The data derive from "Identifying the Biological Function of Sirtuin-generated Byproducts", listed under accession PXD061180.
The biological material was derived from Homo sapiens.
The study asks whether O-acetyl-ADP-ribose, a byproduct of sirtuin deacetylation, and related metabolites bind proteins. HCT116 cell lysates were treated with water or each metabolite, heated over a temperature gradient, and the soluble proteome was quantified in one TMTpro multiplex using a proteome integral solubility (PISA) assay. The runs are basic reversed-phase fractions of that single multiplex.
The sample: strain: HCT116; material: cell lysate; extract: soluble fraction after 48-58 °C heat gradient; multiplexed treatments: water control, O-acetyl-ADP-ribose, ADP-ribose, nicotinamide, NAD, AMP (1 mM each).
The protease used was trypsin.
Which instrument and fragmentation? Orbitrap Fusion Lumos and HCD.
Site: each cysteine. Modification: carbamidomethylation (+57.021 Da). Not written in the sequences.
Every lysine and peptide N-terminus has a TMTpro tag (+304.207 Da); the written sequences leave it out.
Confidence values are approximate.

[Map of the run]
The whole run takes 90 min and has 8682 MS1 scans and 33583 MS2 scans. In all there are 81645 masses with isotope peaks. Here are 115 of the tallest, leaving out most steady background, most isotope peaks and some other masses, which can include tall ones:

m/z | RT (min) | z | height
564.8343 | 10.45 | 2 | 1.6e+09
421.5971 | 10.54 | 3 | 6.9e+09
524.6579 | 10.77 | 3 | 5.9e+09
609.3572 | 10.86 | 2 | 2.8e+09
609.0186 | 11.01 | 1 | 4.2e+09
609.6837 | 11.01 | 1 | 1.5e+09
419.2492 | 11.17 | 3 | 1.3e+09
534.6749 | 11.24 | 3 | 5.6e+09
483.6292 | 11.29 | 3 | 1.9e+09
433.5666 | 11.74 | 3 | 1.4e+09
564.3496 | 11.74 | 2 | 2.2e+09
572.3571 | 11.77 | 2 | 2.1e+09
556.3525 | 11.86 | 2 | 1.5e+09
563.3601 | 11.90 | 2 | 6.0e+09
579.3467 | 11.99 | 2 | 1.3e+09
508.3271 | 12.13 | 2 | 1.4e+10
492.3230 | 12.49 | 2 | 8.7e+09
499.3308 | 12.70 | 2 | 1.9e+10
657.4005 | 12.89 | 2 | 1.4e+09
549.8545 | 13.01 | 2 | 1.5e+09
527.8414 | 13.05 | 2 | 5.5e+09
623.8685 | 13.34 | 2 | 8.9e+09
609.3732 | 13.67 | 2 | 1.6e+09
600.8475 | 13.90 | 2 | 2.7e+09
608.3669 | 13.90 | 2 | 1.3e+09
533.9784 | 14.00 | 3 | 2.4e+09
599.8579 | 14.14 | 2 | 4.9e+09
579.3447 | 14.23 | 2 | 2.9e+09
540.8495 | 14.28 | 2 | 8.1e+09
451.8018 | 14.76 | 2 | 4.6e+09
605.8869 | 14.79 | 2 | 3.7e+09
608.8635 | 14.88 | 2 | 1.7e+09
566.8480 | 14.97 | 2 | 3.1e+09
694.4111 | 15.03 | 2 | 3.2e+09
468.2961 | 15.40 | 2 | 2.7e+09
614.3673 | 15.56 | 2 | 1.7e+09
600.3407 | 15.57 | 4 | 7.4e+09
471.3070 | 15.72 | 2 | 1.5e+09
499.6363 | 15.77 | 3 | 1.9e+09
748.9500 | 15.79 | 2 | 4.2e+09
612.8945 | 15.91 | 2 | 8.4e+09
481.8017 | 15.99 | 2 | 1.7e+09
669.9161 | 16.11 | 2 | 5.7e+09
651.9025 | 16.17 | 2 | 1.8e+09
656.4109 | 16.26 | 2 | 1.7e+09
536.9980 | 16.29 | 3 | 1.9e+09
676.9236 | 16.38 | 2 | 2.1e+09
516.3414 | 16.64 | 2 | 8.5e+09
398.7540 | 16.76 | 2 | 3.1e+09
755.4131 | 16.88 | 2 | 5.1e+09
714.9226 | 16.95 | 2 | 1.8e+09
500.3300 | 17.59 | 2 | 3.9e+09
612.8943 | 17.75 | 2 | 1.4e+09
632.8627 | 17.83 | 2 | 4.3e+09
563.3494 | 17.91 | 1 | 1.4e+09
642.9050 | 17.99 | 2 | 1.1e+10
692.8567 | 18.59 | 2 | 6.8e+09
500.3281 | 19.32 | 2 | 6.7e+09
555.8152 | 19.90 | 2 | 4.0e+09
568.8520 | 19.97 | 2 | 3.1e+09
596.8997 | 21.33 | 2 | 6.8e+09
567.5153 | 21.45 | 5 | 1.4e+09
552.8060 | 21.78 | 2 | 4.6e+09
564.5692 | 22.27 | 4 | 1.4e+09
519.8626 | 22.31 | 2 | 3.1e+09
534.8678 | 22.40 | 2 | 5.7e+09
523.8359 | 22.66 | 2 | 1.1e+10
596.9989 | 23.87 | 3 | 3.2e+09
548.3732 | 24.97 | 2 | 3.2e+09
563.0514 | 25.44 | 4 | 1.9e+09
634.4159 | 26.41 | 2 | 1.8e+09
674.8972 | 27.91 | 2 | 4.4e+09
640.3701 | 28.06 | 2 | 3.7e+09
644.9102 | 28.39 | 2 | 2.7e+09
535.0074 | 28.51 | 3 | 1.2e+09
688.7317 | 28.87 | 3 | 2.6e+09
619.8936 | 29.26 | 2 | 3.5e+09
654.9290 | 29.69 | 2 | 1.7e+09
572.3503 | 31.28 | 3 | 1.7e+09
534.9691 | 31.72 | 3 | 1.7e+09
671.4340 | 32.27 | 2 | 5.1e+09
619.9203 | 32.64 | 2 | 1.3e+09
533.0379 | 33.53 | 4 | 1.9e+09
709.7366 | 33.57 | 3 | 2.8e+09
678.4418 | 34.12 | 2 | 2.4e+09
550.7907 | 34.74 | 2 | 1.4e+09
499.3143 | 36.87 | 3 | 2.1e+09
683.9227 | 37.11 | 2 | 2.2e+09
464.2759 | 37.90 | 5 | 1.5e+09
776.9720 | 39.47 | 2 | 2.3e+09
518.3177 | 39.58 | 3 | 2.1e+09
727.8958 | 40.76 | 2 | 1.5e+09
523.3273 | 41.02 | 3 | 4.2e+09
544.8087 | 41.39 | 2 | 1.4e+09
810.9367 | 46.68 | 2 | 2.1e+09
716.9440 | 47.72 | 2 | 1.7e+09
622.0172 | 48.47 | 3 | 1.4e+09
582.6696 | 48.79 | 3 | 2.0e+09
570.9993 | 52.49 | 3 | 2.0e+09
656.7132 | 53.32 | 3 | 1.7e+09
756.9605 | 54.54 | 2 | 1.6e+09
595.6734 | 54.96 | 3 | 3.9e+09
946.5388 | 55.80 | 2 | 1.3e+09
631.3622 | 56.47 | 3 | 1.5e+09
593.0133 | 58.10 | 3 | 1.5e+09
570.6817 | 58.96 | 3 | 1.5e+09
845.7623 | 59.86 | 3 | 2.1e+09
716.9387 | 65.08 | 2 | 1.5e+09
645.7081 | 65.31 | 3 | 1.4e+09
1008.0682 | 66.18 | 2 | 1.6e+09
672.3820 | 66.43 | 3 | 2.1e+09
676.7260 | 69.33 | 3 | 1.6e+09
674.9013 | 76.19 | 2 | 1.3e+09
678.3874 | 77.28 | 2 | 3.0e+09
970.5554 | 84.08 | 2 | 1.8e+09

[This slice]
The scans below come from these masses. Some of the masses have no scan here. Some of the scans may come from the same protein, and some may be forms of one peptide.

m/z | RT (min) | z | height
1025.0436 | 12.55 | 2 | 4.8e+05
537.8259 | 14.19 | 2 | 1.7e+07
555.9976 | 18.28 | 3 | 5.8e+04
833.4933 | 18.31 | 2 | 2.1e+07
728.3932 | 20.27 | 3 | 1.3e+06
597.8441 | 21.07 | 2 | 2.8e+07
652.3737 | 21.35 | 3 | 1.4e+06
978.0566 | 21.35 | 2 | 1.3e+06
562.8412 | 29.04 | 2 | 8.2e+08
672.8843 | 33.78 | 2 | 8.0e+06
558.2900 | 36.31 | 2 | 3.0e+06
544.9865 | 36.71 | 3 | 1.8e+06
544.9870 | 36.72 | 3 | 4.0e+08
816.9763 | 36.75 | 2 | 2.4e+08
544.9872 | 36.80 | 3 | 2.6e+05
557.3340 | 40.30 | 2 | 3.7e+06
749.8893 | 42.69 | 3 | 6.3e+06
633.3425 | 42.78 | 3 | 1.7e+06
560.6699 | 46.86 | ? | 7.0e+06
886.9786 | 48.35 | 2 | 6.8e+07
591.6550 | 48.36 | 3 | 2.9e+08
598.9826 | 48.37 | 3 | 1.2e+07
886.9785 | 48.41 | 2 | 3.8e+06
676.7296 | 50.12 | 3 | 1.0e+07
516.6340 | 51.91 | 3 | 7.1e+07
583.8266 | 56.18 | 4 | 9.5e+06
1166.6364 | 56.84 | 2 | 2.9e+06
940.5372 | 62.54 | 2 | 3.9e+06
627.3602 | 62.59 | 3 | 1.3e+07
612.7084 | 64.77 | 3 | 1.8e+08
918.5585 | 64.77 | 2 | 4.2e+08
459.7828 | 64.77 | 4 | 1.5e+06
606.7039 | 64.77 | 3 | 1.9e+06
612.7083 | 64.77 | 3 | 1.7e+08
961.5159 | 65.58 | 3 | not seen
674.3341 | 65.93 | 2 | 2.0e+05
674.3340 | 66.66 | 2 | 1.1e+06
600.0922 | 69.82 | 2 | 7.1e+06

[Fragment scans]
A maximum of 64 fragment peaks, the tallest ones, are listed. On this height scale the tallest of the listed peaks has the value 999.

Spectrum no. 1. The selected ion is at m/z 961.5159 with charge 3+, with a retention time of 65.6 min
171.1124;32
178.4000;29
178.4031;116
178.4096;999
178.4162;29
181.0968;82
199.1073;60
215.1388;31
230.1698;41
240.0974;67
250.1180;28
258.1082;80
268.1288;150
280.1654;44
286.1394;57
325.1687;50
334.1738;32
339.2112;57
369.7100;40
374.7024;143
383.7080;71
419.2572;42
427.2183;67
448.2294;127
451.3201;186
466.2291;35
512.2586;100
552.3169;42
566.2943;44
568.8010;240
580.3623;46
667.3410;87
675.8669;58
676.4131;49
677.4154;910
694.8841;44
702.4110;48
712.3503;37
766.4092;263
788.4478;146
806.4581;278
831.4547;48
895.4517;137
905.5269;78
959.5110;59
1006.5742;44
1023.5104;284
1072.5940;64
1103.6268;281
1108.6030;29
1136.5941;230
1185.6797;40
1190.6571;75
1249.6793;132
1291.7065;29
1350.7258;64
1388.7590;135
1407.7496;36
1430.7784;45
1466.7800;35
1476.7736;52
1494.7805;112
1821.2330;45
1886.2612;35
Proposed peptide: NM(+15.99)TVEQLLTGSPTSPTVEPEK, high
Source protein: (E3-independent) E2 ubiquitin-conjugating enzyme (UBE2O, Q9C0C9)
Assignments: 171.1124 is int(PT-CO); 181.0968 is int(PT-H2O); 199.1073 is int(PT); 215.1388 is int(LT); 240.0974 is int(EQ-H2O); 258.1082 is int(EQ); 268.1288 is int(SPT-H2O); 286.1394 is int(SPT); 339.2112 is y3^2; 419.2572 is b1; 427.2183 is int(PTVE); 451.3201 is y1; 552.3169 is y7^2; 566.2943 is b2; 580.3623 is y2; 667.3410 is b3; 677.4154 is y3; 694.8841 is y10^2; 702.4110 is b4-CH4SO; 766.4092 is b4; 788.4478 is y4-H2O; 806.4581 is y4; 831.4547 is b5-CH4SO; 895.4517 is b5; 905.5269 is y5; 959.5110 is b6-CH4SO; 1006.5742 is y6; 1023.5104 is b6; 1072.5940 is b7-CH4SO; 1103.6268 is y7; 1108.6030 is y18^2; 1136.5941 is b7; 1185.6797 is b8-CH4SO; 1190.6571 is y8; 1249.6793 is b8; 1291.7065 is y9; 1350.7258 is b9; 1388.7590 is y10; 1407.7496 is b10; 1430.7784 is b11-CH4SO; 1466.7800 is a11; 1476.7736 is b11-H2O; 1494.7805 is b11

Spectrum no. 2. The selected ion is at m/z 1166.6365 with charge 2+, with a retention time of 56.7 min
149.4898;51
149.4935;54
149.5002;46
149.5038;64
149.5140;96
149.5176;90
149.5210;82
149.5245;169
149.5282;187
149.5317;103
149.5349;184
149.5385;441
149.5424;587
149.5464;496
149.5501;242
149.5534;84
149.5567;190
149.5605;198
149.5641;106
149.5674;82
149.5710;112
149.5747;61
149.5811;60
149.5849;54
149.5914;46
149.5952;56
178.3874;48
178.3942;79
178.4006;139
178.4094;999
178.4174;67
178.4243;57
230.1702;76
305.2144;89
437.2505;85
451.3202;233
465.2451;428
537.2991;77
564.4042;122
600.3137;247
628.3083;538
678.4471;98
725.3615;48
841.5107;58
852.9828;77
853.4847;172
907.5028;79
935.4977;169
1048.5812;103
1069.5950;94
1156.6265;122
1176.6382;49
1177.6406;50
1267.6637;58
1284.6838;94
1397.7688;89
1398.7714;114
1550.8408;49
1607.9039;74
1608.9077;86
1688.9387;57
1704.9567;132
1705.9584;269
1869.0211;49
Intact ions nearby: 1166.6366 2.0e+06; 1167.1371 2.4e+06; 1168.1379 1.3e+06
Proposed peptide: CYPPIIQSGGNYNLK, high
Source protein: FACT complex subunit SPT16 (SUPT16H, Q9Y5B9)
Assignments: 305.2144 is intact tag; 437.2505 is a1; 451.3202 is y1; 465.2451 is b1; 564.4042 is y2; 600.3137 is a2; 628.3083 is b2; 678.4471 is y3; 725.3615 is b3; 841.5107 is y4; 852.9828 is y13^2; 907.5028 is a5; 935.4977 is b5; 1048.5812 is b6; 1069.5950 is y7; 1156.6265 is y8; 1176.6382 is b7; 1177.6406 is b7 isotope; 1267.6637 is y9-NH3; 1284.6838 is y9; 1397.7688 is y10; 1398.7714 is y10 isotope; 1607.9039 is y12; 1608.9077 is y12 isotope; 1704.9567 is y13; 1705.9584 is y13 isotope

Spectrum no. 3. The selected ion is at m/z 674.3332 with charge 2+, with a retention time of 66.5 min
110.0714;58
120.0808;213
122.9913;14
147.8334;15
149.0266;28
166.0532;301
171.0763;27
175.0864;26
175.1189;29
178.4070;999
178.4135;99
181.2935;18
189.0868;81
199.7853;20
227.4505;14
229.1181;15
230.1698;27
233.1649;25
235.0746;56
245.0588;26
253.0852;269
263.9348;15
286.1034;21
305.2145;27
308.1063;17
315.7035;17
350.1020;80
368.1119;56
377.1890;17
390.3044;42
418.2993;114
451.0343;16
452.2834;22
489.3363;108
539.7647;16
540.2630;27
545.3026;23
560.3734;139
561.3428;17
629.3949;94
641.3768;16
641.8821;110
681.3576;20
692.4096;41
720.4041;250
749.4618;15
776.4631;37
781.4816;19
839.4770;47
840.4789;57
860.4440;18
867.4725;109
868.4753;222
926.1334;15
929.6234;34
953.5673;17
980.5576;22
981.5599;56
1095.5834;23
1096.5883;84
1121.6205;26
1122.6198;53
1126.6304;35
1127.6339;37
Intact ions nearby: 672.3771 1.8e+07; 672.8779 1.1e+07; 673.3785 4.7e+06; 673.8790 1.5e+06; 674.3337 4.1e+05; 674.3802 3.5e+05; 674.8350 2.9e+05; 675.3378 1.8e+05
Proposed peptide: LAACFLDSM(+15.99), high
Source protein: Glycogen phosphorylase, liver form (PYGL, P06737) (or a close relative)
Assignments: 120.0808 is immonium F; 166.0532 is y1; 189.0868 is y2-CH4SO; 235.0746 is y2-H2O; 253.0852 is y2; 305.2145 is intact tag; 350.1020 is y3-H2O; 368.1119 is y3; 390.3044 is a1; 418.2993 is b1; 489.3363 is b2; 560.3734 is b3; 692.4096 is a4; 720.4041 is b4; 839.4770 is a5; 867.4725 is b5; 980.5576 is b6; 1095.5834 is b7

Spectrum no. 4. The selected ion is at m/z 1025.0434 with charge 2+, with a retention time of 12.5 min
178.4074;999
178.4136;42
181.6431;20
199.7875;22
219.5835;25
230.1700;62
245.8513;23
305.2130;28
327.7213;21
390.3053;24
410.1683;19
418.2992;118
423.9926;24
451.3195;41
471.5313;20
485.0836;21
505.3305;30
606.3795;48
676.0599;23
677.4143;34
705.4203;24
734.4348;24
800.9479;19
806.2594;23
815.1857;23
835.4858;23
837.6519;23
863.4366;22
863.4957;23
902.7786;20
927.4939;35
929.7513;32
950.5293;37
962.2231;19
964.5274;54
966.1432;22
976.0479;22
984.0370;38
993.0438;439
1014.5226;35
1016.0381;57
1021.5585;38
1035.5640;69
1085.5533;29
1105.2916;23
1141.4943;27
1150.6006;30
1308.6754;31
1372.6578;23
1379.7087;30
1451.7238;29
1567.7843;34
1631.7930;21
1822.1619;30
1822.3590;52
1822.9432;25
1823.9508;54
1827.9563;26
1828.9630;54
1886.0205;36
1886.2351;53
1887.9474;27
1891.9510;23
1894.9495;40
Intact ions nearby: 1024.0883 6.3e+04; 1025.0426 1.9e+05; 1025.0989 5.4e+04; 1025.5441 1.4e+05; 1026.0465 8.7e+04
Proposed peptide: ISTAGTEASGTGNM(+15.99)K, high
Source protein: Glycogen phosphorylase, liver form (PYGL, P06737) (or a close relative)
Assignments: 305.2130 is intact tag; 390.3053 is a1; 418.2992 is b1; 451.3195 is y1; 505.3305 is b2; 606.3795 is b3; 677.4143 is b4; 705.4203 is y4-CH4SO; 734.4348 is b5; 835.4858 is b6; 863.4957 is y6-CH4SO; 927.4939 is y6; 964.5274 is b7; 993.0438 is parent-CH4SO^2; 1014.5226 is y7; 1016.0381 is parent-H2O^2; 1021.5585 is y8-CH4SO; 1035.5640 is b8; 1085.5533 is y8; 1150.6006 is y9-CH4SO; 1308.6754 is y11-CH4SO; 1372.6578 is y11; 1379.7087 is y12-CH4SO; 1451.7238 is b13; 1567.7843 is y14-CH4SO; 1631.7930 is y14

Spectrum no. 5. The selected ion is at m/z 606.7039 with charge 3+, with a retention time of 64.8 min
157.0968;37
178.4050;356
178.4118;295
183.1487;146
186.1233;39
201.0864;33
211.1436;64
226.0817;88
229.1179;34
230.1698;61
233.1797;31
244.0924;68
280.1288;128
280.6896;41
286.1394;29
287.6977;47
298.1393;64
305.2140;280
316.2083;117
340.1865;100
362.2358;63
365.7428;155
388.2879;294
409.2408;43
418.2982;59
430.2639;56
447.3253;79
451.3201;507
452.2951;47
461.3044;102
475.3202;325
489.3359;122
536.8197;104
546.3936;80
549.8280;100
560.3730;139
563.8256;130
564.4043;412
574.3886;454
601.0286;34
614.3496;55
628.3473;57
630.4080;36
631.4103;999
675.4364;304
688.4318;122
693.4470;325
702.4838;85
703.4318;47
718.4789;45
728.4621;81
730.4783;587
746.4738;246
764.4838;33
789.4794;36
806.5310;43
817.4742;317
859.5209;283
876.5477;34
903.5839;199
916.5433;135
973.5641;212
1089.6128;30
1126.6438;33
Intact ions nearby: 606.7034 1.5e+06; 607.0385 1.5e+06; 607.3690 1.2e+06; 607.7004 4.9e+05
Proposed peptide: unknown

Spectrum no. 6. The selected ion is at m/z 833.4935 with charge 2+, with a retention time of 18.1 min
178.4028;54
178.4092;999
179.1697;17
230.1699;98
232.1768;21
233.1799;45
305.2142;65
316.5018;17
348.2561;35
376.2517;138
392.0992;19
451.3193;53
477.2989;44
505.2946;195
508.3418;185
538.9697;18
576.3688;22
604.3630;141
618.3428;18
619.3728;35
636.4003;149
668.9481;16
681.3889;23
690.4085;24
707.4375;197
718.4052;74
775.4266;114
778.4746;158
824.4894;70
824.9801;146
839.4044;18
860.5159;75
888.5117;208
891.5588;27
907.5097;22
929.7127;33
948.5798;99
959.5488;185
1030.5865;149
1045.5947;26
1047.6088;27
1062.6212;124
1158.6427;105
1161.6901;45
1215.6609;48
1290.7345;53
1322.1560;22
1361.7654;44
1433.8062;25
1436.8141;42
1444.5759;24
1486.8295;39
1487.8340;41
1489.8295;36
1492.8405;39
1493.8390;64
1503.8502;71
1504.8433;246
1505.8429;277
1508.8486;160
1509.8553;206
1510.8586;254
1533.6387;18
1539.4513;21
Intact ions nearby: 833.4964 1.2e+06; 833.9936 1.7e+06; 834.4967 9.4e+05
Proposed peptide: AEVNGLAAQGK, high
Source protein: Fructose-bisphosphate aldolase C (ALDOC, P09972)
Assignments: 305.2142 is intact tag; 348.2561 is a1; 376.2517 is b1; 451.3193 is y1; 477.2989 is a2; 505.2946 is b2; 508.3418 is y2; 576.3688 is a3; 604.3630 is b3; 619.3728 is y3-NH3; 636.4003 is y3; 690.4085 is y4-NH3; 707.4375 is y4; 718.4052 is b4; 775.4266 is b5; 778.4746 is y5; 824.4894 is parent-H2O^2; 824.9801 is parent-NH3^2; 860.5159 is a6; 888.5117 is b6; 891.5588 is y6; 948.5798 is y7; 959.5488 is b7; 1030.5865 is b8; 1045.5947 is y8-NH3; 1062.6212 is y8; 1158.6427 is b9; 1161.6901 is y9; 1215.6609 is b10; 1290.7345 is y10

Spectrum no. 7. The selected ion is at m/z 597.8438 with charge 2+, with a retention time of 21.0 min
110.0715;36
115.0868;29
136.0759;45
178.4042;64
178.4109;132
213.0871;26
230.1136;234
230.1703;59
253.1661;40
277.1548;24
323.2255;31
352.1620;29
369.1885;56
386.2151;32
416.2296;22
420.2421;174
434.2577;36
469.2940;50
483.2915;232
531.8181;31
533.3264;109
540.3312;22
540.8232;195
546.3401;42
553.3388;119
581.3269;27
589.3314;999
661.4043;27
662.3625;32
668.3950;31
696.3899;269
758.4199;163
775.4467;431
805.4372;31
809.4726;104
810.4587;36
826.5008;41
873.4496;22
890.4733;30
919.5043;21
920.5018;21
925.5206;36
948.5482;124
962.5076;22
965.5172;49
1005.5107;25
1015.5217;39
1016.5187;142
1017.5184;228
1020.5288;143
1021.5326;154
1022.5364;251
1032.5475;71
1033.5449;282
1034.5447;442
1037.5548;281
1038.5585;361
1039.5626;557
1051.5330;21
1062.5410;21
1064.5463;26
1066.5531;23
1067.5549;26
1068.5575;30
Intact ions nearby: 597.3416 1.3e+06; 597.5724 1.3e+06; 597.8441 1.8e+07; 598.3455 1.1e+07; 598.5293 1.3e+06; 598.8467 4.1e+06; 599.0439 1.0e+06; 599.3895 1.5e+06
Proposed peptide: DLYIRPN, high
Source protein: FACT complex subunit SPT16 (SUPT16H, Q9Y5B9)
Assignments: 136.0759 is immonium Y; 213.0871 is y2-NH3; 230.1136 is y2; 277.1548 is int(LY); 369.1885 is y3-NH3; 386.2151 is y3; 420.2421 is b1; 483.2915 is b5^2; 531.8181 is b6^2; 533.3264 is b2; 546.3401 is int(LYIR); 589.3314 is parent-NH3^2; 662.3625 is y5; 668.3950 is a3; 696.3899 is b3; 758.4199 is y6-NH3; 775.4467 is y6; 809.4726 is b4; 948.5482 is b5-NH3

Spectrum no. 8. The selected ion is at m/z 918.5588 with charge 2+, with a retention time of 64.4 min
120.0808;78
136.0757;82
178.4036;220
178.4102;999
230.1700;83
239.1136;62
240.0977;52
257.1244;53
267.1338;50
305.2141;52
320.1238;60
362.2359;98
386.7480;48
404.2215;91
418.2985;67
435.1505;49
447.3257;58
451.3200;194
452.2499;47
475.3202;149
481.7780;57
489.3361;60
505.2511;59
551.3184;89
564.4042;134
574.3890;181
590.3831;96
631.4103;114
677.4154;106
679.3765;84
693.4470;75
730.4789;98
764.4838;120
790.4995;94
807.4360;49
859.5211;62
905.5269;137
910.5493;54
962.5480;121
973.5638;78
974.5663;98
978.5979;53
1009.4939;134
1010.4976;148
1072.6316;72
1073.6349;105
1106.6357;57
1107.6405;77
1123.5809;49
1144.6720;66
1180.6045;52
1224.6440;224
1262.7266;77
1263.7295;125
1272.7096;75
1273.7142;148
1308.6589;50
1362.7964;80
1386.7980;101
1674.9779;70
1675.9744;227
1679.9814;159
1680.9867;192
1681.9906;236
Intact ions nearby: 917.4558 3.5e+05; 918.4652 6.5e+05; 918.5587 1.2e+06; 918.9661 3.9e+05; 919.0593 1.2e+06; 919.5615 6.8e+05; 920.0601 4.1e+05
Proposed peptide: GIVGVENVAELK, high
Source protein: Glycogen phosphorylase, liver form (PYGL, P06737)
Assignments: 305.2141 is intact tag; 362.2359 is b1; 447.3257 is a2; 451.3200 is y1; 475.3202 is b2; 564.4042 is y2; 574.3890 is b3; 631.4103 is b4; 693.4470 is y3; 730.4789 is b5; 764.4838 is y4; 859.5211 is b6; 973.5638 is b7; 1072.6316 is b8; 1106.6357 is y7; 1107.6405 is y7 isotope; 1262.7266 is y9; 1272.7096 is b10

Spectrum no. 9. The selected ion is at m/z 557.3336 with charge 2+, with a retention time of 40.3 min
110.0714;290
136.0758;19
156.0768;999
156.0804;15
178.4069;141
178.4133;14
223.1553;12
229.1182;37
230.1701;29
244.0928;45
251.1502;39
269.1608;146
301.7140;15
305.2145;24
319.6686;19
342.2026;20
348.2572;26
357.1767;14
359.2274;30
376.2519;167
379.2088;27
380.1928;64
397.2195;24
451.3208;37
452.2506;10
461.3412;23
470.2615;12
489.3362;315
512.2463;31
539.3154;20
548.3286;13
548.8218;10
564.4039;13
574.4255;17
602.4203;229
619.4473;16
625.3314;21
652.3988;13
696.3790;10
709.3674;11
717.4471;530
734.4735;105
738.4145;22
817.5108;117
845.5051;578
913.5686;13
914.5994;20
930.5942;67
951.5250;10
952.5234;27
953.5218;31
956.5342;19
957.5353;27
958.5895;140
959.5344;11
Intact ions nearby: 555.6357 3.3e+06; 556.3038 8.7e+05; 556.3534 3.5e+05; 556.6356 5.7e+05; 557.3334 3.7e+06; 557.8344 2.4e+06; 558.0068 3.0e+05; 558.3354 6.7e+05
Proposed peptide: ALLDQLH, high
Source protein: Nuclear receptor coactivator 3 (NCOA3, Q9Y6Q9)
Assignments: 110.0714 is immonium H; 156.0768 is y1; 229.1182 is int(LD); 244.0928 is int(DQ); 251.1502 is y2-H2O; 269.1608 is y2; 305.2145 is intact tag; 342.2026 is int(LLD); 348.2572 is a1; 357.1767 is int(LDQ); 376.2519 is b1; 379.2088 is y3-H2O; 380.1928 is y3-NH3; 397.2195 is y3; 461.3412 is a2; 470.2615 is int(LLDQ); 489.3362 is b2; 512.2463 is y4; 548.3286 is parent-H2O^2; 548.8218 is parent-NH3^2; 574.4255 is a3; 602.4203 is b3; 625.3314 is y5; 717.4471 is b4; 738.4145 is y6; 817.5108 is a5; 845.5051 is b5; 930.5942 is a6; 958.5895 is b6

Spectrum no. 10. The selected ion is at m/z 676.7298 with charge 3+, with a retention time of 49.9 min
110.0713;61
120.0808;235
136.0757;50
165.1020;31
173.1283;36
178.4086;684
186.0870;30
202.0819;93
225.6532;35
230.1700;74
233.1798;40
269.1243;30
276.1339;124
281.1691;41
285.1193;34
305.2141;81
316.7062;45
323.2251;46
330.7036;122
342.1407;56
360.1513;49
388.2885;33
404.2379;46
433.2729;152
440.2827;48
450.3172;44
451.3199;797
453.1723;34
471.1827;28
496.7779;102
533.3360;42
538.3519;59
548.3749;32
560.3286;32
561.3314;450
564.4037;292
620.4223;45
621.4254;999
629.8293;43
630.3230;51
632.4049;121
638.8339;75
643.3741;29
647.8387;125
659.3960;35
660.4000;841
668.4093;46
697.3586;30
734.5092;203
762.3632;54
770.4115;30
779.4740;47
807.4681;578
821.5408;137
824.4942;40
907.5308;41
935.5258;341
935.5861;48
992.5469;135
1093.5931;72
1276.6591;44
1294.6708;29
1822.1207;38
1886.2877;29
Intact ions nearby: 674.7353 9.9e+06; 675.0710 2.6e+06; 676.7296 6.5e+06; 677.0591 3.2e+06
Proposed peptide: QQVFQGTNSLGLK, high
Source protein: Nuclear receptor coactivator 3 (NCOA3, Q9Y6Q9)
Assignments: 120.0808 is immonium F; 186.0870 is int(QG); 202.0819 is int(NS); 276.1339 is int(FQ); 305.2141 is intact tag; 360.1513 is int(GTNS); 433.2729 is b1; 451.3199 is y1; 533.3360 is a2; 561.3314 is b2; 564.4037 is y2; 621.4254 is y3; 632.4049 is a3; 643.3741 is b3-NH3; 660.4000 is b3; 734.5092 is y4; 779.4740 is a4; 807.4681 is b4; 821.5408 is y5; 907.5308 is a5; 935.5258 is b5; 935.5861 is y6; 992.5469 is b6; 1093.5931 is b7; 1276.6591 is b9-H2O; 1294.6708 is b9

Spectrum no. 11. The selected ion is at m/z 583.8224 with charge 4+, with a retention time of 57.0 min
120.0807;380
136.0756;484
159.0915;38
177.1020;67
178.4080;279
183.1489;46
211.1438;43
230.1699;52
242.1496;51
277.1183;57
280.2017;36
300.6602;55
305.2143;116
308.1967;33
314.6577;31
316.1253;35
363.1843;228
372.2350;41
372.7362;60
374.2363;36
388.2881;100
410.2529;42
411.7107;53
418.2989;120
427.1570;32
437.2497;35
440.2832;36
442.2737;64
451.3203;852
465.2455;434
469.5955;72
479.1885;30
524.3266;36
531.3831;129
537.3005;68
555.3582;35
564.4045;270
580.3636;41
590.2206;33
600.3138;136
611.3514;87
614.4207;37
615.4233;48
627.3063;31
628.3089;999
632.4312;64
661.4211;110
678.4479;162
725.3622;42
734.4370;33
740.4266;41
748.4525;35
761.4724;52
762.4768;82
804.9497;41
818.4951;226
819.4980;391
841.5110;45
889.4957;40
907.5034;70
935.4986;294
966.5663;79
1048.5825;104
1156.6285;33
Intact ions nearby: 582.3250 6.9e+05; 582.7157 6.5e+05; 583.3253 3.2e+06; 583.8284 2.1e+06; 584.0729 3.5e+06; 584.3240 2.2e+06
The same neutral mass as scan 2, in a different charge state and at about the same time. Recurring here: scan 2's b3, b5, b6, y1, y2, y3, y4 and y8.
Proposed peptide: CYPPIIQSGGNYNLK, high
Source protein: FACT complex subunit SPT16 (SUPT16H, Q9Y5B9)
Assignments: 136.0756 is immonium Y; 183.1489 is int(PI-CO); 211.1438 is int(PI); 242.1496 is int(IQ); 305.2143 is intact tag; 308.1967 is int(PPI); 316.1253 is int(SGGN); 437.2497 is a1; 451.3203 is y1; 465.2455 is b1; 564.4045 is y2; 600.3138 is a2; 628.3089 is b2; 661.4211 is y3-NH3; 678.4479 is y3; 725.3622 is b3; 841.5110 is y4; 907.5034 is a5; 935.4986 is b5; 1048.5825 is b6; 1156.6285 is y8

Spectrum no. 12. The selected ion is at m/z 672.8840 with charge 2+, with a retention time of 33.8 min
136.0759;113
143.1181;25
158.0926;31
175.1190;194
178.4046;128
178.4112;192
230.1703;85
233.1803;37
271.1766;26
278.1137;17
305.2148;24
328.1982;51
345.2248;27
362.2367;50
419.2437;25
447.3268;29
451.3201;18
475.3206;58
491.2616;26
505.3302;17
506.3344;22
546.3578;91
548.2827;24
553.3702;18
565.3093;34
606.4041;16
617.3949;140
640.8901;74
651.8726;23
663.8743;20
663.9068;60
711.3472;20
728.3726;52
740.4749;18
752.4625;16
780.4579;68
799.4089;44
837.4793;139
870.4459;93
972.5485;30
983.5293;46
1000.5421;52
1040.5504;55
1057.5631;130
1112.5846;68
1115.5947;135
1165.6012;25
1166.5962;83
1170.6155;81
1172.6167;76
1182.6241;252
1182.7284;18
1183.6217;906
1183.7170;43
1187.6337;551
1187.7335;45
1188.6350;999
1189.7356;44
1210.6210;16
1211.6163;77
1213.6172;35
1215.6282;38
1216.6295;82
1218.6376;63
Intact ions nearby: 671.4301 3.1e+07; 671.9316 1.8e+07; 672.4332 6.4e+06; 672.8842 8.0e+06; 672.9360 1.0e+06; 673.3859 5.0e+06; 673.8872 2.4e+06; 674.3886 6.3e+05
Proposed peptide: GLAAYGYGIR, high
Source protein: Glycogen phosphorylase, liver form (PYGL, P06737) (or a close relative)
Assignments: 136.0759 is immonium Y; 158.0926 is y1-NH3; 175.1190 is y1; 271.1766 is y2-NH3; 278.1137 is int(GYG); 305.2148 is intact tag; 328.1982 is y3-NH3; 345.2248 is y3; 362.2367 is b1; 447.3268 is a2; 475.3206 is b2; 491.2616 is y4-NH3; 546.3578 is b3; 548.2827 is y5-NH3; 565.3093 is y5; 617.3949 is b4; 663.8743 is parent-H2O^2; 711.3472 is y6-NH3; 728.3726 is y6; 752.4625 is a5; 780.4579 is b5; 799.4089 is y7; 837.4793 is b6; 870.4459 is y8; 972.5485 is a7; 983.5293 is y9; 1000.5421 is b7; 1057.5631 is b8

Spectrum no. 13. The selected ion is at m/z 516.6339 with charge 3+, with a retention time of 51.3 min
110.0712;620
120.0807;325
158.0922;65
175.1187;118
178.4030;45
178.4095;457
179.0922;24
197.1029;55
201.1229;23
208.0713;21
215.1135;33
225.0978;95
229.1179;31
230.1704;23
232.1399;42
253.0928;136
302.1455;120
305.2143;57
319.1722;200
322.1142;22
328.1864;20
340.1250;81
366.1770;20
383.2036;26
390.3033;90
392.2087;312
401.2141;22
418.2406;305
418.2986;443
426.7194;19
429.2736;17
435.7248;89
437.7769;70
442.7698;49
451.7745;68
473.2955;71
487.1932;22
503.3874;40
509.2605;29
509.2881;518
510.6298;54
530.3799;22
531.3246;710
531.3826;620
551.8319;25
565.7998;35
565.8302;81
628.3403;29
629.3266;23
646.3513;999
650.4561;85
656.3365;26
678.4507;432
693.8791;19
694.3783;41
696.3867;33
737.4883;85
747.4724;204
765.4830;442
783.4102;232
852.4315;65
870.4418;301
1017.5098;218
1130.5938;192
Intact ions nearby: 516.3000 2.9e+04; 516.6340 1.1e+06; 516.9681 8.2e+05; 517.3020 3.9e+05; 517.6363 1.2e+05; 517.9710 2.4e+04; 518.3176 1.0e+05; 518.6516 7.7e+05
Proposed peptide: LLFSHDLVSGR, high
Source protein: (E3-independent) E2 ubiquitin-conjugating enzyme (UBE2O, Q9C0C9)
Assignments: 110.0712 is immonium H; 120.0807 is immonium F; 158.0922 is y1-NH3; 175.1187 is y1; 197.1029 is int(SH-CO); 201.1229 is int(DL-CO); 215.1135 is y2-NH3; 225.0978 is int(SH); 229.1179 is int(DL); 232.1399 is y2; 253.0928 is int(HD); 302.1455 is y3-NH3; 305.2143 is intact tag; 319.1722 is y3; 322.1142 is int(SHD-H2O); 328.1864 is int(DLV); 340.1250 is int(SHD); 366.1770 is int(HDL); 383.2036 is y7-H2O^2; 390.3033 is a1; 392.2087 is y7^2; 401.2141 is y4-NH3; 418.2406 is y4; 418.2986 is b1; 426.7194 is y8-H2O^2; 435.7248 is y8^2; 442.7698 is b5-H2O^2; 451.7745 is b5^2; 487.1932 is int(FSHD); 503.3874 is a2; 509.2605 is y9^2; 509.2881 is b6^2; 510.6298 is parent-H2O^3; 531.3246 is y5; 531.3826 is b2; 565.7998 is y10^2; 565.8302 is b7^2; 628.3403 is y6-H2O; 629.3266 is y6-NH3; 646.3513 is y6; 650.4561 is a3; 678.4507 is b3; 737.4883 is a4; 747.4724 is b4-H2O; 765.4830 is b4; 783.4102 is y7; 852.4315 is y8-H2O; 870.4418 is y8; 1017.5098 is y9; 1130.5938 is y10

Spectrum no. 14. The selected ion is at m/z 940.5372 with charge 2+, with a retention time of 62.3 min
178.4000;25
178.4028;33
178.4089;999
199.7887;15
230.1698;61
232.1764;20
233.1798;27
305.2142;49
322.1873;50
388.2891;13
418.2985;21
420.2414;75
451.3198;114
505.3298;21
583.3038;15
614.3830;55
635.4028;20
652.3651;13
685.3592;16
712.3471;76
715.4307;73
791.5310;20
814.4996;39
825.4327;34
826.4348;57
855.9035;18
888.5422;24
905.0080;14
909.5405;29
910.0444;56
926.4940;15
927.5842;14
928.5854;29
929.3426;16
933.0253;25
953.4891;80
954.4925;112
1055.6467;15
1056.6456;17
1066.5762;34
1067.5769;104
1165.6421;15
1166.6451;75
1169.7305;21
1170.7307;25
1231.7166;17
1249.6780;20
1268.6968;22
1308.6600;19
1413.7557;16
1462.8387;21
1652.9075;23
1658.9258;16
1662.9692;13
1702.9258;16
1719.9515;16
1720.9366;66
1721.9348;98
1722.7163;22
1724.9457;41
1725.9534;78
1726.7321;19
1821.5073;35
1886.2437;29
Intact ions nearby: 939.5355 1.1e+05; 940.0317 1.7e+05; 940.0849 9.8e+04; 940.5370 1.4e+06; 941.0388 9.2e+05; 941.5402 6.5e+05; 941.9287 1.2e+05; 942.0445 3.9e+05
Proposed peptide: DYELQLVTYK, high
Source protein: Plectin (PLEC, Q15149)
Assignments: 305.2142 is intact tag; 420.2414 is b1; 451.3198 is y1; 583.3038 is b2; 614.3830 is y2; 712.3471 is b3; 715.4307 is y3; 814.4996 is y4; 825.4327 is b4; 927.5842 is y5; 953.4891 is b5; 1055.6467 is y6; 1056.6456 is y6 isotope; 1066.5762 is b6; 1165.6421 is b7

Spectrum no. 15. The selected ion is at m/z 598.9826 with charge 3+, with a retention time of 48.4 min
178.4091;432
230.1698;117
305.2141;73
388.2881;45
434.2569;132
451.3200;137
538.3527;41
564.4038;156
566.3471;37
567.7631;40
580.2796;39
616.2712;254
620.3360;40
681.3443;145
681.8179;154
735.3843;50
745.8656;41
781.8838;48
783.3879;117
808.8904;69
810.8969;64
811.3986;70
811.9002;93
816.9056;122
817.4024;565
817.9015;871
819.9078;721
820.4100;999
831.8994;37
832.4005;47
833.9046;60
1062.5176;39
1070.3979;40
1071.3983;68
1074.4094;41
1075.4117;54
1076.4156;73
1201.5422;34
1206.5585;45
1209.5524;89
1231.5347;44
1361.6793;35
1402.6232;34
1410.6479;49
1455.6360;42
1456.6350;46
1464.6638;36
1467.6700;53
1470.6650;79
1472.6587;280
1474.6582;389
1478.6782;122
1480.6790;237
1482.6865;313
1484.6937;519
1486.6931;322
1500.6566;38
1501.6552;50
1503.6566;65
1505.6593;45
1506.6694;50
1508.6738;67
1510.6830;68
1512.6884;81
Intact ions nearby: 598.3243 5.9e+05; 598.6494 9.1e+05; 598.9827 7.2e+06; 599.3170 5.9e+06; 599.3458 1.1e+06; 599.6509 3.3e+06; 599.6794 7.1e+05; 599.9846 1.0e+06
Proposed peptide: EWLNSCDLK with a sodium ion in place of a proton (+21.982 Da) (unlocalised), low
Source protein: FACT complex subunit SPT16 (SUPT16H, Q9Y5B9), if the peptide is right
Assignments: 305.2141 is intact tag; 434.2569 is b1; 451.3200 is y1; 564.4038 is y2; 620.3360 is b2; 681.3443 is y8^2; 1062.5176 is y6; 1231.5347 is b7; 1361.6793 is y8

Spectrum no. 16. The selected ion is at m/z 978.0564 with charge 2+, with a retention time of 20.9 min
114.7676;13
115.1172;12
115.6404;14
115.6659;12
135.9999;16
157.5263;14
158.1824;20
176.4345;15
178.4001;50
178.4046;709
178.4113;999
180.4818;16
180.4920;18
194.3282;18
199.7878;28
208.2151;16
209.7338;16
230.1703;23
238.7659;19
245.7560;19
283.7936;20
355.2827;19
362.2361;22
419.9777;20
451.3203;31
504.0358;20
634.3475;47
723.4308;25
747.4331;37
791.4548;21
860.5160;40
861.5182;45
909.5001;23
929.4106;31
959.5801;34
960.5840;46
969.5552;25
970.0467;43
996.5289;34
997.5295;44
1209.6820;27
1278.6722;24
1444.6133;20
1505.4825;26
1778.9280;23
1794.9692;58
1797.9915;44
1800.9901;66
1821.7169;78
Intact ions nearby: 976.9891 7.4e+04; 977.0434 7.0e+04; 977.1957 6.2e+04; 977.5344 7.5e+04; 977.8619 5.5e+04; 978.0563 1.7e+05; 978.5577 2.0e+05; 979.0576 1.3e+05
Proposed peptide: NQSIIVSGESGAGK, fairly high
Source protein: Unconventional myosin-Va (MYO5A, Q9Y4I1) (or a close relative)
Assignments: 451.3203 is y1; 634.3475 is b3; 723.4308 is y5; 747.4331 is b4; 860.5160 is b5; 909.5001 is y7; 959.5801 is b6; 996.5289 is y8

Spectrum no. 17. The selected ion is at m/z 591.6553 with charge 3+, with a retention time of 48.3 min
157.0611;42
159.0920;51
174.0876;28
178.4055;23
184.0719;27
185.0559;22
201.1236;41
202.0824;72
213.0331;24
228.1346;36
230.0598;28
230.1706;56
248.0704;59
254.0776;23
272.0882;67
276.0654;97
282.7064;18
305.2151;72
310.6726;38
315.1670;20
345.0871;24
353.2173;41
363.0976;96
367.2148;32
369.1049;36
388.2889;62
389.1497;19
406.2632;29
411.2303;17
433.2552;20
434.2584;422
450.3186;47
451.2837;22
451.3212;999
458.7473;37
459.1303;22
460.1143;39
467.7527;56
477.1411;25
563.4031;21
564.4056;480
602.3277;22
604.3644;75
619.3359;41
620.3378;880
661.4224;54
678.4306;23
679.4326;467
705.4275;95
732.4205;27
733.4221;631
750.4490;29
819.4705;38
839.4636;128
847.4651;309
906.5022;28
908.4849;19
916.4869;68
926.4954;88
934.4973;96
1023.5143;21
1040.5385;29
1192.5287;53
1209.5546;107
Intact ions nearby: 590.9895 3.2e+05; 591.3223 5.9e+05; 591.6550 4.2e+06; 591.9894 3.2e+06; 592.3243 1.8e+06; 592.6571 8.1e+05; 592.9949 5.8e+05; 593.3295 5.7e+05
Proposed peptide: EWLNSCDLK, high
Source protein: FACT complex subunit SPT16 (SUPT16H, Q9Y5B9)
Assignments: 159.0920 is immonium W; 174.0876 is int(NS-CO); 184.0719 is int(NS-H2O); 202.0824 is int(NS); 228.1346 is int(LN); 230.0598 is int(SC-H2O); 248.0704 is int(SC); 276.0654 is int(CD); 282.7064 is y2^2; 305.2151 is intact tag; 315.1670 is int(LNS); 345.0871 is int(SCD-H2O); 363.0976 is int(SCD); 389.1497 is int(CDL); 406.2632 is a1; 411.2303 is y4-H2O^2; 434.2584 is b1; 451.3212 is y1; 477.1411 is int(NSCD); 564.4056 is y2; 602.3277 is b2-H2O; 620.3378 is b2; 661.4224 is y3-H2O; 679.4326 is y3; 705.4275 is a3; 733.4221 is b3; 819.4705 is a4; 839.4636 is y4; 847.4651 is b4; 906.5022 is a5; 908.4849 is y5-H2O; 916.4869 is b5-H2O; 926.4954 is y5; 934.4973 is b5; 1023.5143 is y6-NH3; 1040.5385 is y6; 1192.5287 is b7-NH3; 1209.5546 is b7

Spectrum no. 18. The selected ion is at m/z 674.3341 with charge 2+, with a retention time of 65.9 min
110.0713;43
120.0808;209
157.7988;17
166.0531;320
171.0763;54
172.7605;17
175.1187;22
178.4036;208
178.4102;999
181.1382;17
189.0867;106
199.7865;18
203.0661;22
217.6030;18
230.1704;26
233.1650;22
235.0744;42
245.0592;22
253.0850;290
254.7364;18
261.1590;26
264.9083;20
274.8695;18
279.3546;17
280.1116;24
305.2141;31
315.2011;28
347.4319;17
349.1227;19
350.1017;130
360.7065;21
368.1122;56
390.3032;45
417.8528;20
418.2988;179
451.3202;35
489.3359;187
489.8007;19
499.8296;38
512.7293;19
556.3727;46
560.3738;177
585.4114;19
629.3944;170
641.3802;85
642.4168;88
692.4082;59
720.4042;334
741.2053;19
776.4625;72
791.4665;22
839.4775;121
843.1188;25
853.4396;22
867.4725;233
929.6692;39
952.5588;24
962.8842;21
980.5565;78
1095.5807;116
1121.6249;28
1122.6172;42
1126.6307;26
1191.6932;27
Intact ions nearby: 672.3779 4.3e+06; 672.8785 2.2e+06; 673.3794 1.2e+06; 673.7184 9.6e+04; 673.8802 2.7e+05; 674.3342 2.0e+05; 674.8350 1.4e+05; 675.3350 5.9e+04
The same precursor as scan 3. The peaks in common include scan 3's b3, b4, b5, b6, b7, y1, y2 and y3.
Proposed peptide: LAACFLDSM(+15.99), high
Source protein: Glycogen phosphorylase, liver form (PYGL, P06737) (or a close relative)
Assignments: 120.0808 is immonium F; 166.0531 is y1; 189.0867 is y2-CH4SO; 203.0661 is int(DS); 233.1650 is int(FL-CO); 235.0744 is y2-H2O; 253.0850 is y2; 261.1590 is int(FL); 305.2141 is intact tag; 350.1017 is y3-H2O; 368.1122 is y3; 390.3032 is a1; 418.2988 is b1; 489.3359 is b2; 560.3738 is b3; 692.4082 is a4; 720.4042 is b4; 839.4775 is a5; 867.4725 is b5; 952.5588 is a6; 980.5565 is b6; 1095.5807 is b7

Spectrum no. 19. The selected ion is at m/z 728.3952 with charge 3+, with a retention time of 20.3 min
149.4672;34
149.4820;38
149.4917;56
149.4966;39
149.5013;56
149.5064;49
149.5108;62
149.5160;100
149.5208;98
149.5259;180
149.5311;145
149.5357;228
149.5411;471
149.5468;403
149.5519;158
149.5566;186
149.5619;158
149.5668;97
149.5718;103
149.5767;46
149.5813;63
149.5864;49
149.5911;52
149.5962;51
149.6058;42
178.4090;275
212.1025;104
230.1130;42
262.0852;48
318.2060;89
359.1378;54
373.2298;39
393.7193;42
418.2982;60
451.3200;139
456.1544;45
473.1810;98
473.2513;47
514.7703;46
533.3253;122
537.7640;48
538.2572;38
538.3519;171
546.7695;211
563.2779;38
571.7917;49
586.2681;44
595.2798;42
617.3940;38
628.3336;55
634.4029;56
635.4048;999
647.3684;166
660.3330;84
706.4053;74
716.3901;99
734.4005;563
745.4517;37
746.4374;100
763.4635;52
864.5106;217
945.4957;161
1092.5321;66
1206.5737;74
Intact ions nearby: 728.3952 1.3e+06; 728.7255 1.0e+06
Proposed peptide: LDNSPNM(+15.99)NITQPSK, high
Source protein: Nuclear receptor coactivator 3 (NCOA3, Q9Y6Q9)
Assignments: 212.1025 is int(PN); 230.1130 is int(TQ); 262.0852 is int(NM(+15.99)); 318.2060 is y3^2; 359.1378 is int(PNM(+15.99)); 373.2298 is y4-H2O^2; 418.2982 is b1; 451.3200 is y1; 473.1810 is int(PNM(+15.99)N); 533.3253 is b2; 538.3519 is y2; 586.2681 is int(PNM(+15.99)NI); 617.3940 is y3-H2O; 635.4048 is y3; 647.3684 is b3; 706.4053 is a4; 716.3901 is b4-H2O; 734.4005 is b4; 745.4517 is y4-H2O; 746.4374 is y4-NH3; 763.4635 is y4; 864.5106 is y5; 945.4957 is b6; 1092.5321 is b7; 1206.5737 is b8

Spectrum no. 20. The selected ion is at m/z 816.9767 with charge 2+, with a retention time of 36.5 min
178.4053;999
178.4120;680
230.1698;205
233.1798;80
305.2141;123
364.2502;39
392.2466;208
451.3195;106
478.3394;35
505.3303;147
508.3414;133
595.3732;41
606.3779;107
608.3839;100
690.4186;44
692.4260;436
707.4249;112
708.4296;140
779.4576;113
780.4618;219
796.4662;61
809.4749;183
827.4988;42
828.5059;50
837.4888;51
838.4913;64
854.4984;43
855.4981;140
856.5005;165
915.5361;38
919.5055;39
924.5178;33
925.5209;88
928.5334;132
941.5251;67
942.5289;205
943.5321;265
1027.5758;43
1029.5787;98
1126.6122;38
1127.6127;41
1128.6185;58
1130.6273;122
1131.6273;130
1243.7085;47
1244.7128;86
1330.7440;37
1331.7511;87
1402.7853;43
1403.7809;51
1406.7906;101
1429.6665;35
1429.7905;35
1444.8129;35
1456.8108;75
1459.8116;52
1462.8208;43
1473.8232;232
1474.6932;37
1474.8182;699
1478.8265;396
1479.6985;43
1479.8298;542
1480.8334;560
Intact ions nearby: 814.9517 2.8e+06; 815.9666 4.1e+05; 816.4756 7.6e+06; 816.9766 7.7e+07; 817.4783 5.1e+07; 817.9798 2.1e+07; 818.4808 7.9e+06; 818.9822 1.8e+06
Proposed peptide: SLTTFSPSGK, high
Source protein: Proteasome subunit alpha type-2 (PSMA2, P25787)
Assignments: 305.2141 is intact tag; 364.2502 is a1; 392.2466 is b1; 451.3195 is y1; 505.3303 is b2; 508.3414 is y2; 595.3732 is y3; 606.3779 is b3; 692.4260 is y4; 707.4249 is b4; 779.4576 is y5; 854.4984 is b5; 941.5251 is b6; 1027.5758 is y7; 1128.6185 is y8

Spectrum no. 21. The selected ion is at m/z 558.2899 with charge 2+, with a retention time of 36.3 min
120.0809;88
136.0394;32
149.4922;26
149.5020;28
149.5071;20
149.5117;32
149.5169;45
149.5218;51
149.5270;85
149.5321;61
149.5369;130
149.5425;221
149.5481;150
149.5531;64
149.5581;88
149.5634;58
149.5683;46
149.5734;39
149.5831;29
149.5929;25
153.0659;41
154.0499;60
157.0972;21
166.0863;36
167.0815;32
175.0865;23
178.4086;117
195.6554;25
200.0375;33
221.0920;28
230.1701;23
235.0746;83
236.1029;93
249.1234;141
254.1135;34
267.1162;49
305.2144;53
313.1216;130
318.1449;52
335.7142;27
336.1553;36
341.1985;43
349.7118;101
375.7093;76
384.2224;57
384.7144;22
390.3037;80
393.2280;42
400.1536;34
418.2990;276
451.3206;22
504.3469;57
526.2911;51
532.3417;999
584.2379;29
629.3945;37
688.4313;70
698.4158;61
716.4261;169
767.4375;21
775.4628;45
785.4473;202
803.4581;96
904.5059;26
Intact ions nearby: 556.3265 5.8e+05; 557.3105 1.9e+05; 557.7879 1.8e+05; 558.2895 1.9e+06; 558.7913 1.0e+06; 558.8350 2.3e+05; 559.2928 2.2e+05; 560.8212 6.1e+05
Proposed peptide: INPSSM(+15.99)F, high
Source protein: Glycogen phosphorylase, liver form (PYGL, P06737) (or a close relative)
Assignments: 120.0809 is immonium F; 166.0863 is y1; 235.0746 is int(SM(+15.99)); 249.1234 is y2-CH4SO; 305.2144 is intact tag; 313.1216 is y2; 336.1553 is y3-CH4SO; 390.3037 is a1; 400.1536 is y3; 418.2990 is b1; 504.3469 is a2; 526.2911 is parent-CH4SO^2; 532.3417 is b2; 584.2379 is y5; 629.3945 is b3; 688.4313 is a4; 698.4158 is b4-H2O; 716.4261 is b4; 775.4628 is a5; 785.4473 is b5-H2O; 803.4581 is b5

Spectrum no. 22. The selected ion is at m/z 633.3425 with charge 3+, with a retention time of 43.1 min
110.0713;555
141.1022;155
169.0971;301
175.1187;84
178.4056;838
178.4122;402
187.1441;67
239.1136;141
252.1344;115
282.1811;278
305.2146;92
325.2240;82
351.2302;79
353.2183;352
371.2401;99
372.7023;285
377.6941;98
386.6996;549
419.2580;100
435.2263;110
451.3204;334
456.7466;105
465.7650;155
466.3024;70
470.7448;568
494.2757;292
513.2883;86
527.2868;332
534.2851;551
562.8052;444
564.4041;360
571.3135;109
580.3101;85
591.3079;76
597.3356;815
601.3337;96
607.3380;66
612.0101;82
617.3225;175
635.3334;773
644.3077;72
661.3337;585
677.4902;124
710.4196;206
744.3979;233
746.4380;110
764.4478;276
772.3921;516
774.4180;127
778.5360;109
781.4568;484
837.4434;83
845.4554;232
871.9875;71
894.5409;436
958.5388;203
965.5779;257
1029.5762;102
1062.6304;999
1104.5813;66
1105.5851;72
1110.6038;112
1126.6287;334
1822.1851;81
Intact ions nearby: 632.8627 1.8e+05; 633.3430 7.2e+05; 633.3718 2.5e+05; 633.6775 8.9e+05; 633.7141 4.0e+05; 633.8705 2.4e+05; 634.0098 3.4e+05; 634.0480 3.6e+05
Proposed peptide: NDTHPALAIPELM(+15.99)R, high
Source protein: Glycogen phosphorylase, liver form (PYGL, P06737)
Assignments: 110.0713 is immonium H; 141.1022 is int(PA-CO); 169.0971 is int(PA); 175.1187 is y1; 239.1136 is int(TH); 282.1811 is int(PAL); 305.2146 is intact tag; 353.2183 is int(PALA); 371.2401 is y3-CH4SO; 377.6941 is b4-H2O^2; 386.6996 is b4^2; 419.2580 is b1; 435.2263 is b5^2; 466.3024 is int(PALAI); 470.7448 is b6^2; 527.2868 is b7^2; 534.2851 is b2; 562.8052 is b8^2; 597.3356 is y5-CH4SO; 607.3380 is a3; 612.0101 is parent-CH4SO^3; 617.3225 is b3-H2O; 635.3334 is b3; 644.3077 is y5-NH3; 661.3337 is y5; 710.4196 is y6-CH4SO; 744.3979 is a4; 772.3921 is b4; 774.4180 is y6; 781.4568 is y7-CH4SO; 845.4554 is y7; 894.5409 is y8-CH4SO; 958.5388 is y8; 965.5779 is y9-CH4SO; 1029.5762 is y9; 1062.6304 is y10-CH4SO; 1126.6287 is y10

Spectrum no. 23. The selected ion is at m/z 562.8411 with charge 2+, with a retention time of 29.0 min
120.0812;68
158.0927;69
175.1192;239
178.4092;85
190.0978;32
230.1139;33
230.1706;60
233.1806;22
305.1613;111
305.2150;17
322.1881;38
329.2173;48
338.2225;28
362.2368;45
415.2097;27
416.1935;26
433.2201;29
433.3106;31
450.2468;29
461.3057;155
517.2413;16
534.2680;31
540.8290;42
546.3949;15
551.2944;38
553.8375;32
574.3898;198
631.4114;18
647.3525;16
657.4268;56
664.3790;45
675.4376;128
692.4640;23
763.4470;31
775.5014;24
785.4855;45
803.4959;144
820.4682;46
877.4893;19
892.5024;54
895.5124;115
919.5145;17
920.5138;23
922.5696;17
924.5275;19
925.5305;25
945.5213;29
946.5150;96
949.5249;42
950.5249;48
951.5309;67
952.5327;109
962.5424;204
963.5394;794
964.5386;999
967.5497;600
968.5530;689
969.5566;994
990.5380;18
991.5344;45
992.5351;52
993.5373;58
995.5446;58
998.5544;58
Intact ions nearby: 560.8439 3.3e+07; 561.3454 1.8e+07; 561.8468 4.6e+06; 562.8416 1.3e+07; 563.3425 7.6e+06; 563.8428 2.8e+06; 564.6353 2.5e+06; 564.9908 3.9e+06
Proposed peptide: GVLTQFR, high
Source protein: (E3-independent) E2 ubiquitin-conjugating enzyme (UBE2O, Q9C0C9)
Assignments: 120.0812 is immonium F; 158.0927 is y1-NH3; 175.1192 is y1; 305.1613 is y2-NH3; 305.2150 is intact tag; 322.1881 is y2; 362.2368 is b1; 433.2201 is y3-NH3; 433.3106 is a2; 450.2468 is y3; 461.3057 is b2; 534.2680 is y4-NH3; 546.3949 is a3; 551.2944 is y4; 553.8375 is parent-H2O^2; 574.3898 is b3; 647.3525 is y5-NH3; 657.4268 is b4-H2O; 664.3790 is y5; 675.4376 is b4; 763.4470 is y6; 775.5014 is a5; 785.4855 is b5-H2O; 803.4959 is b5

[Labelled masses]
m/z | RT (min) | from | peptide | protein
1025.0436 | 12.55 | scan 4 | ISTAGTEASGTGNM(+15.99)K | PYGL (or a close relative)
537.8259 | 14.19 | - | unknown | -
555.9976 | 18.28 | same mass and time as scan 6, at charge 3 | AEVNGLAAQGK | ALDOC
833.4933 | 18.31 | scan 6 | AEVNGLAAQGK | ALDOC
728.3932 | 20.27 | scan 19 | LDNSPNM(+15.99)NITQPSK | NCOA3
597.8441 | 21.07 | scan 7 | DLYIRPN | SUPT16H
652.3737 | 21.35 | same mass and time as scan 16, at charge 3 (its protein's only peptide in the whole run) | NQSIIVSGESGAGK | MYO5A (or a close relative) (rests on one peptide)
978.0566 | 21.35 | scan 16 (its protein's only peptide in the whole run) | NQSIIVSGESGAGK | MYO5A (or a close relative) (rests on one peptide)
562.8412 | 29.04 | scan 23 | GVLTQFR | UBE2O
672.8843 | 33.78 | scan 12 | GLAAYGYGIR | PYGL (or a close relative)
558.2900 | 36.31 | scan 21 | INPSSM(+15.99)F | PYGL (or a close relative)
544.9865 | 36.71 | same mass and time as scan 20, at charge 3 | SLTTFSPSGK | PSMA2
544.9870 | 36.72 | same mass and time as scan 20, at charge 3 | SLTTFSPSGK | PSMA2
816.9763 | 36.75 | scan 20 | SLTTFSPSGK | PSMA2
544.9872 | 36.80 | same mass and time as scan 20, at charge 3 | SLTTFSPSGK | PSMA2
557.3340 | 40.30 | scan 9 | ALLDQLH | NCOA3
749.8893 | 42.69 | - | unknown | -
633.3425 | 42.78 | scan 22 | NDTHPALAIPELM(+15.99)R | PYGL
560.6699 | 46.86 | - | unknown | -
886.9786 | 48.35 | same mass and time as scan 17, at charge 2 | EWLNSCDLK | SUPT16H
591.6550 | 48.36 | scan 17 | EWLNSCDLK | SUPT16H
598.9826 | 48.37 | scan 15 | EWLNSCDLK + a sodium ion in place of a proton (+21.982 Da) (site open) (only a guess) | SUPT16H, if the peptide is right
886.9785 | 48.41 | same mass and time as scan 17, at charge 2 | EWLNSCDLK | SUPT16H
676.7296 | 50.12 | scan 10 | QQVFQGTNSLGLK | NCOA3
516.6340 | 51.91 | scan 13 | LLFSHDLVSGR | UBE2O
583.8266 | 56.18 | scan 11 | CYPPIIQSGGNYNLK | SUPT16H
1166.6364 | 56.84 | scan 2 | CYPPIIQSGGNYNLK | SUPT16H
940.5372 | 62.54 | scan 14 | DYELQLVTYK | PLEC
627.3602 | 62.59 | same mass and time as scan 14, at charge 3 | DYELQLVTYK | PLEC
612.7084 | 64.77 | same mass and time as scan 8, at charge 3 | GIVGVENVAELK | PYGL
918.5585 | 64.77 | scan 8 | GIVGVENVAELK | PYGL
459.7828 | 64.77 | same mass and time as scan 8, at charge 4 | GIVGVENVAELK | PYGL
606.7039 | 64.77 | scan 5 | unknown | -
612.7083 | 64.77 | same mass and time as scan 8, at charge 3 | GIVGVENVAELK | PYGL
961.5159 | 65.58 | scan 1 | NM(+15.99)TVEQLLTGSPTSPTVEPEK | UBE2O
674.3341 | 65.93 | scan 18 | LAACFLDSM(+15.99) | PYGL (or a close relative)
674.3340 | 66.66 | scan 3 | LAACFLDSM(+15.99) | PYGL (or a close relative)
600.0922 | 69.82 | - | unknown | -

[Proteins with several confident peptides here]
- Scans 1, 13 and 23: 3 peptides of (E3-independent) E2 ubiquitin-conjugating enzyme (UBE2O, Q9C0C9). These scans cover residues 59-69, 826-846 and 1271-1277 of its 1292 residues.
- Scans 2, 7, 11 and 17: 3 peptides of FACT complex subunit SPT16 (SUPT16H, Q9Y5B9). These scans cover residues 242-256, 664-670 and 884-892 of its 1047 residues. Scan 15 may belong here too.
- Scans 3, 4, 8, 12, 18, 21 and 22: 6 peptides of Glycogen phosphorylase, liver form (PYGL, P06737). These scans cover residues 18-29, 140-148, 152-161, 339-352, 558-564 and 667-681 of its 847 residues. 4 of the peptides could also come from a close relative.
- Scans 9, 10 and 19: 3 peptides of Nuclear receptor coactivator 3 (NCOA3, Q9Y6Q9). These scans cover residues 548-561, 828-840 and 1052-1058 of its 1424 residues.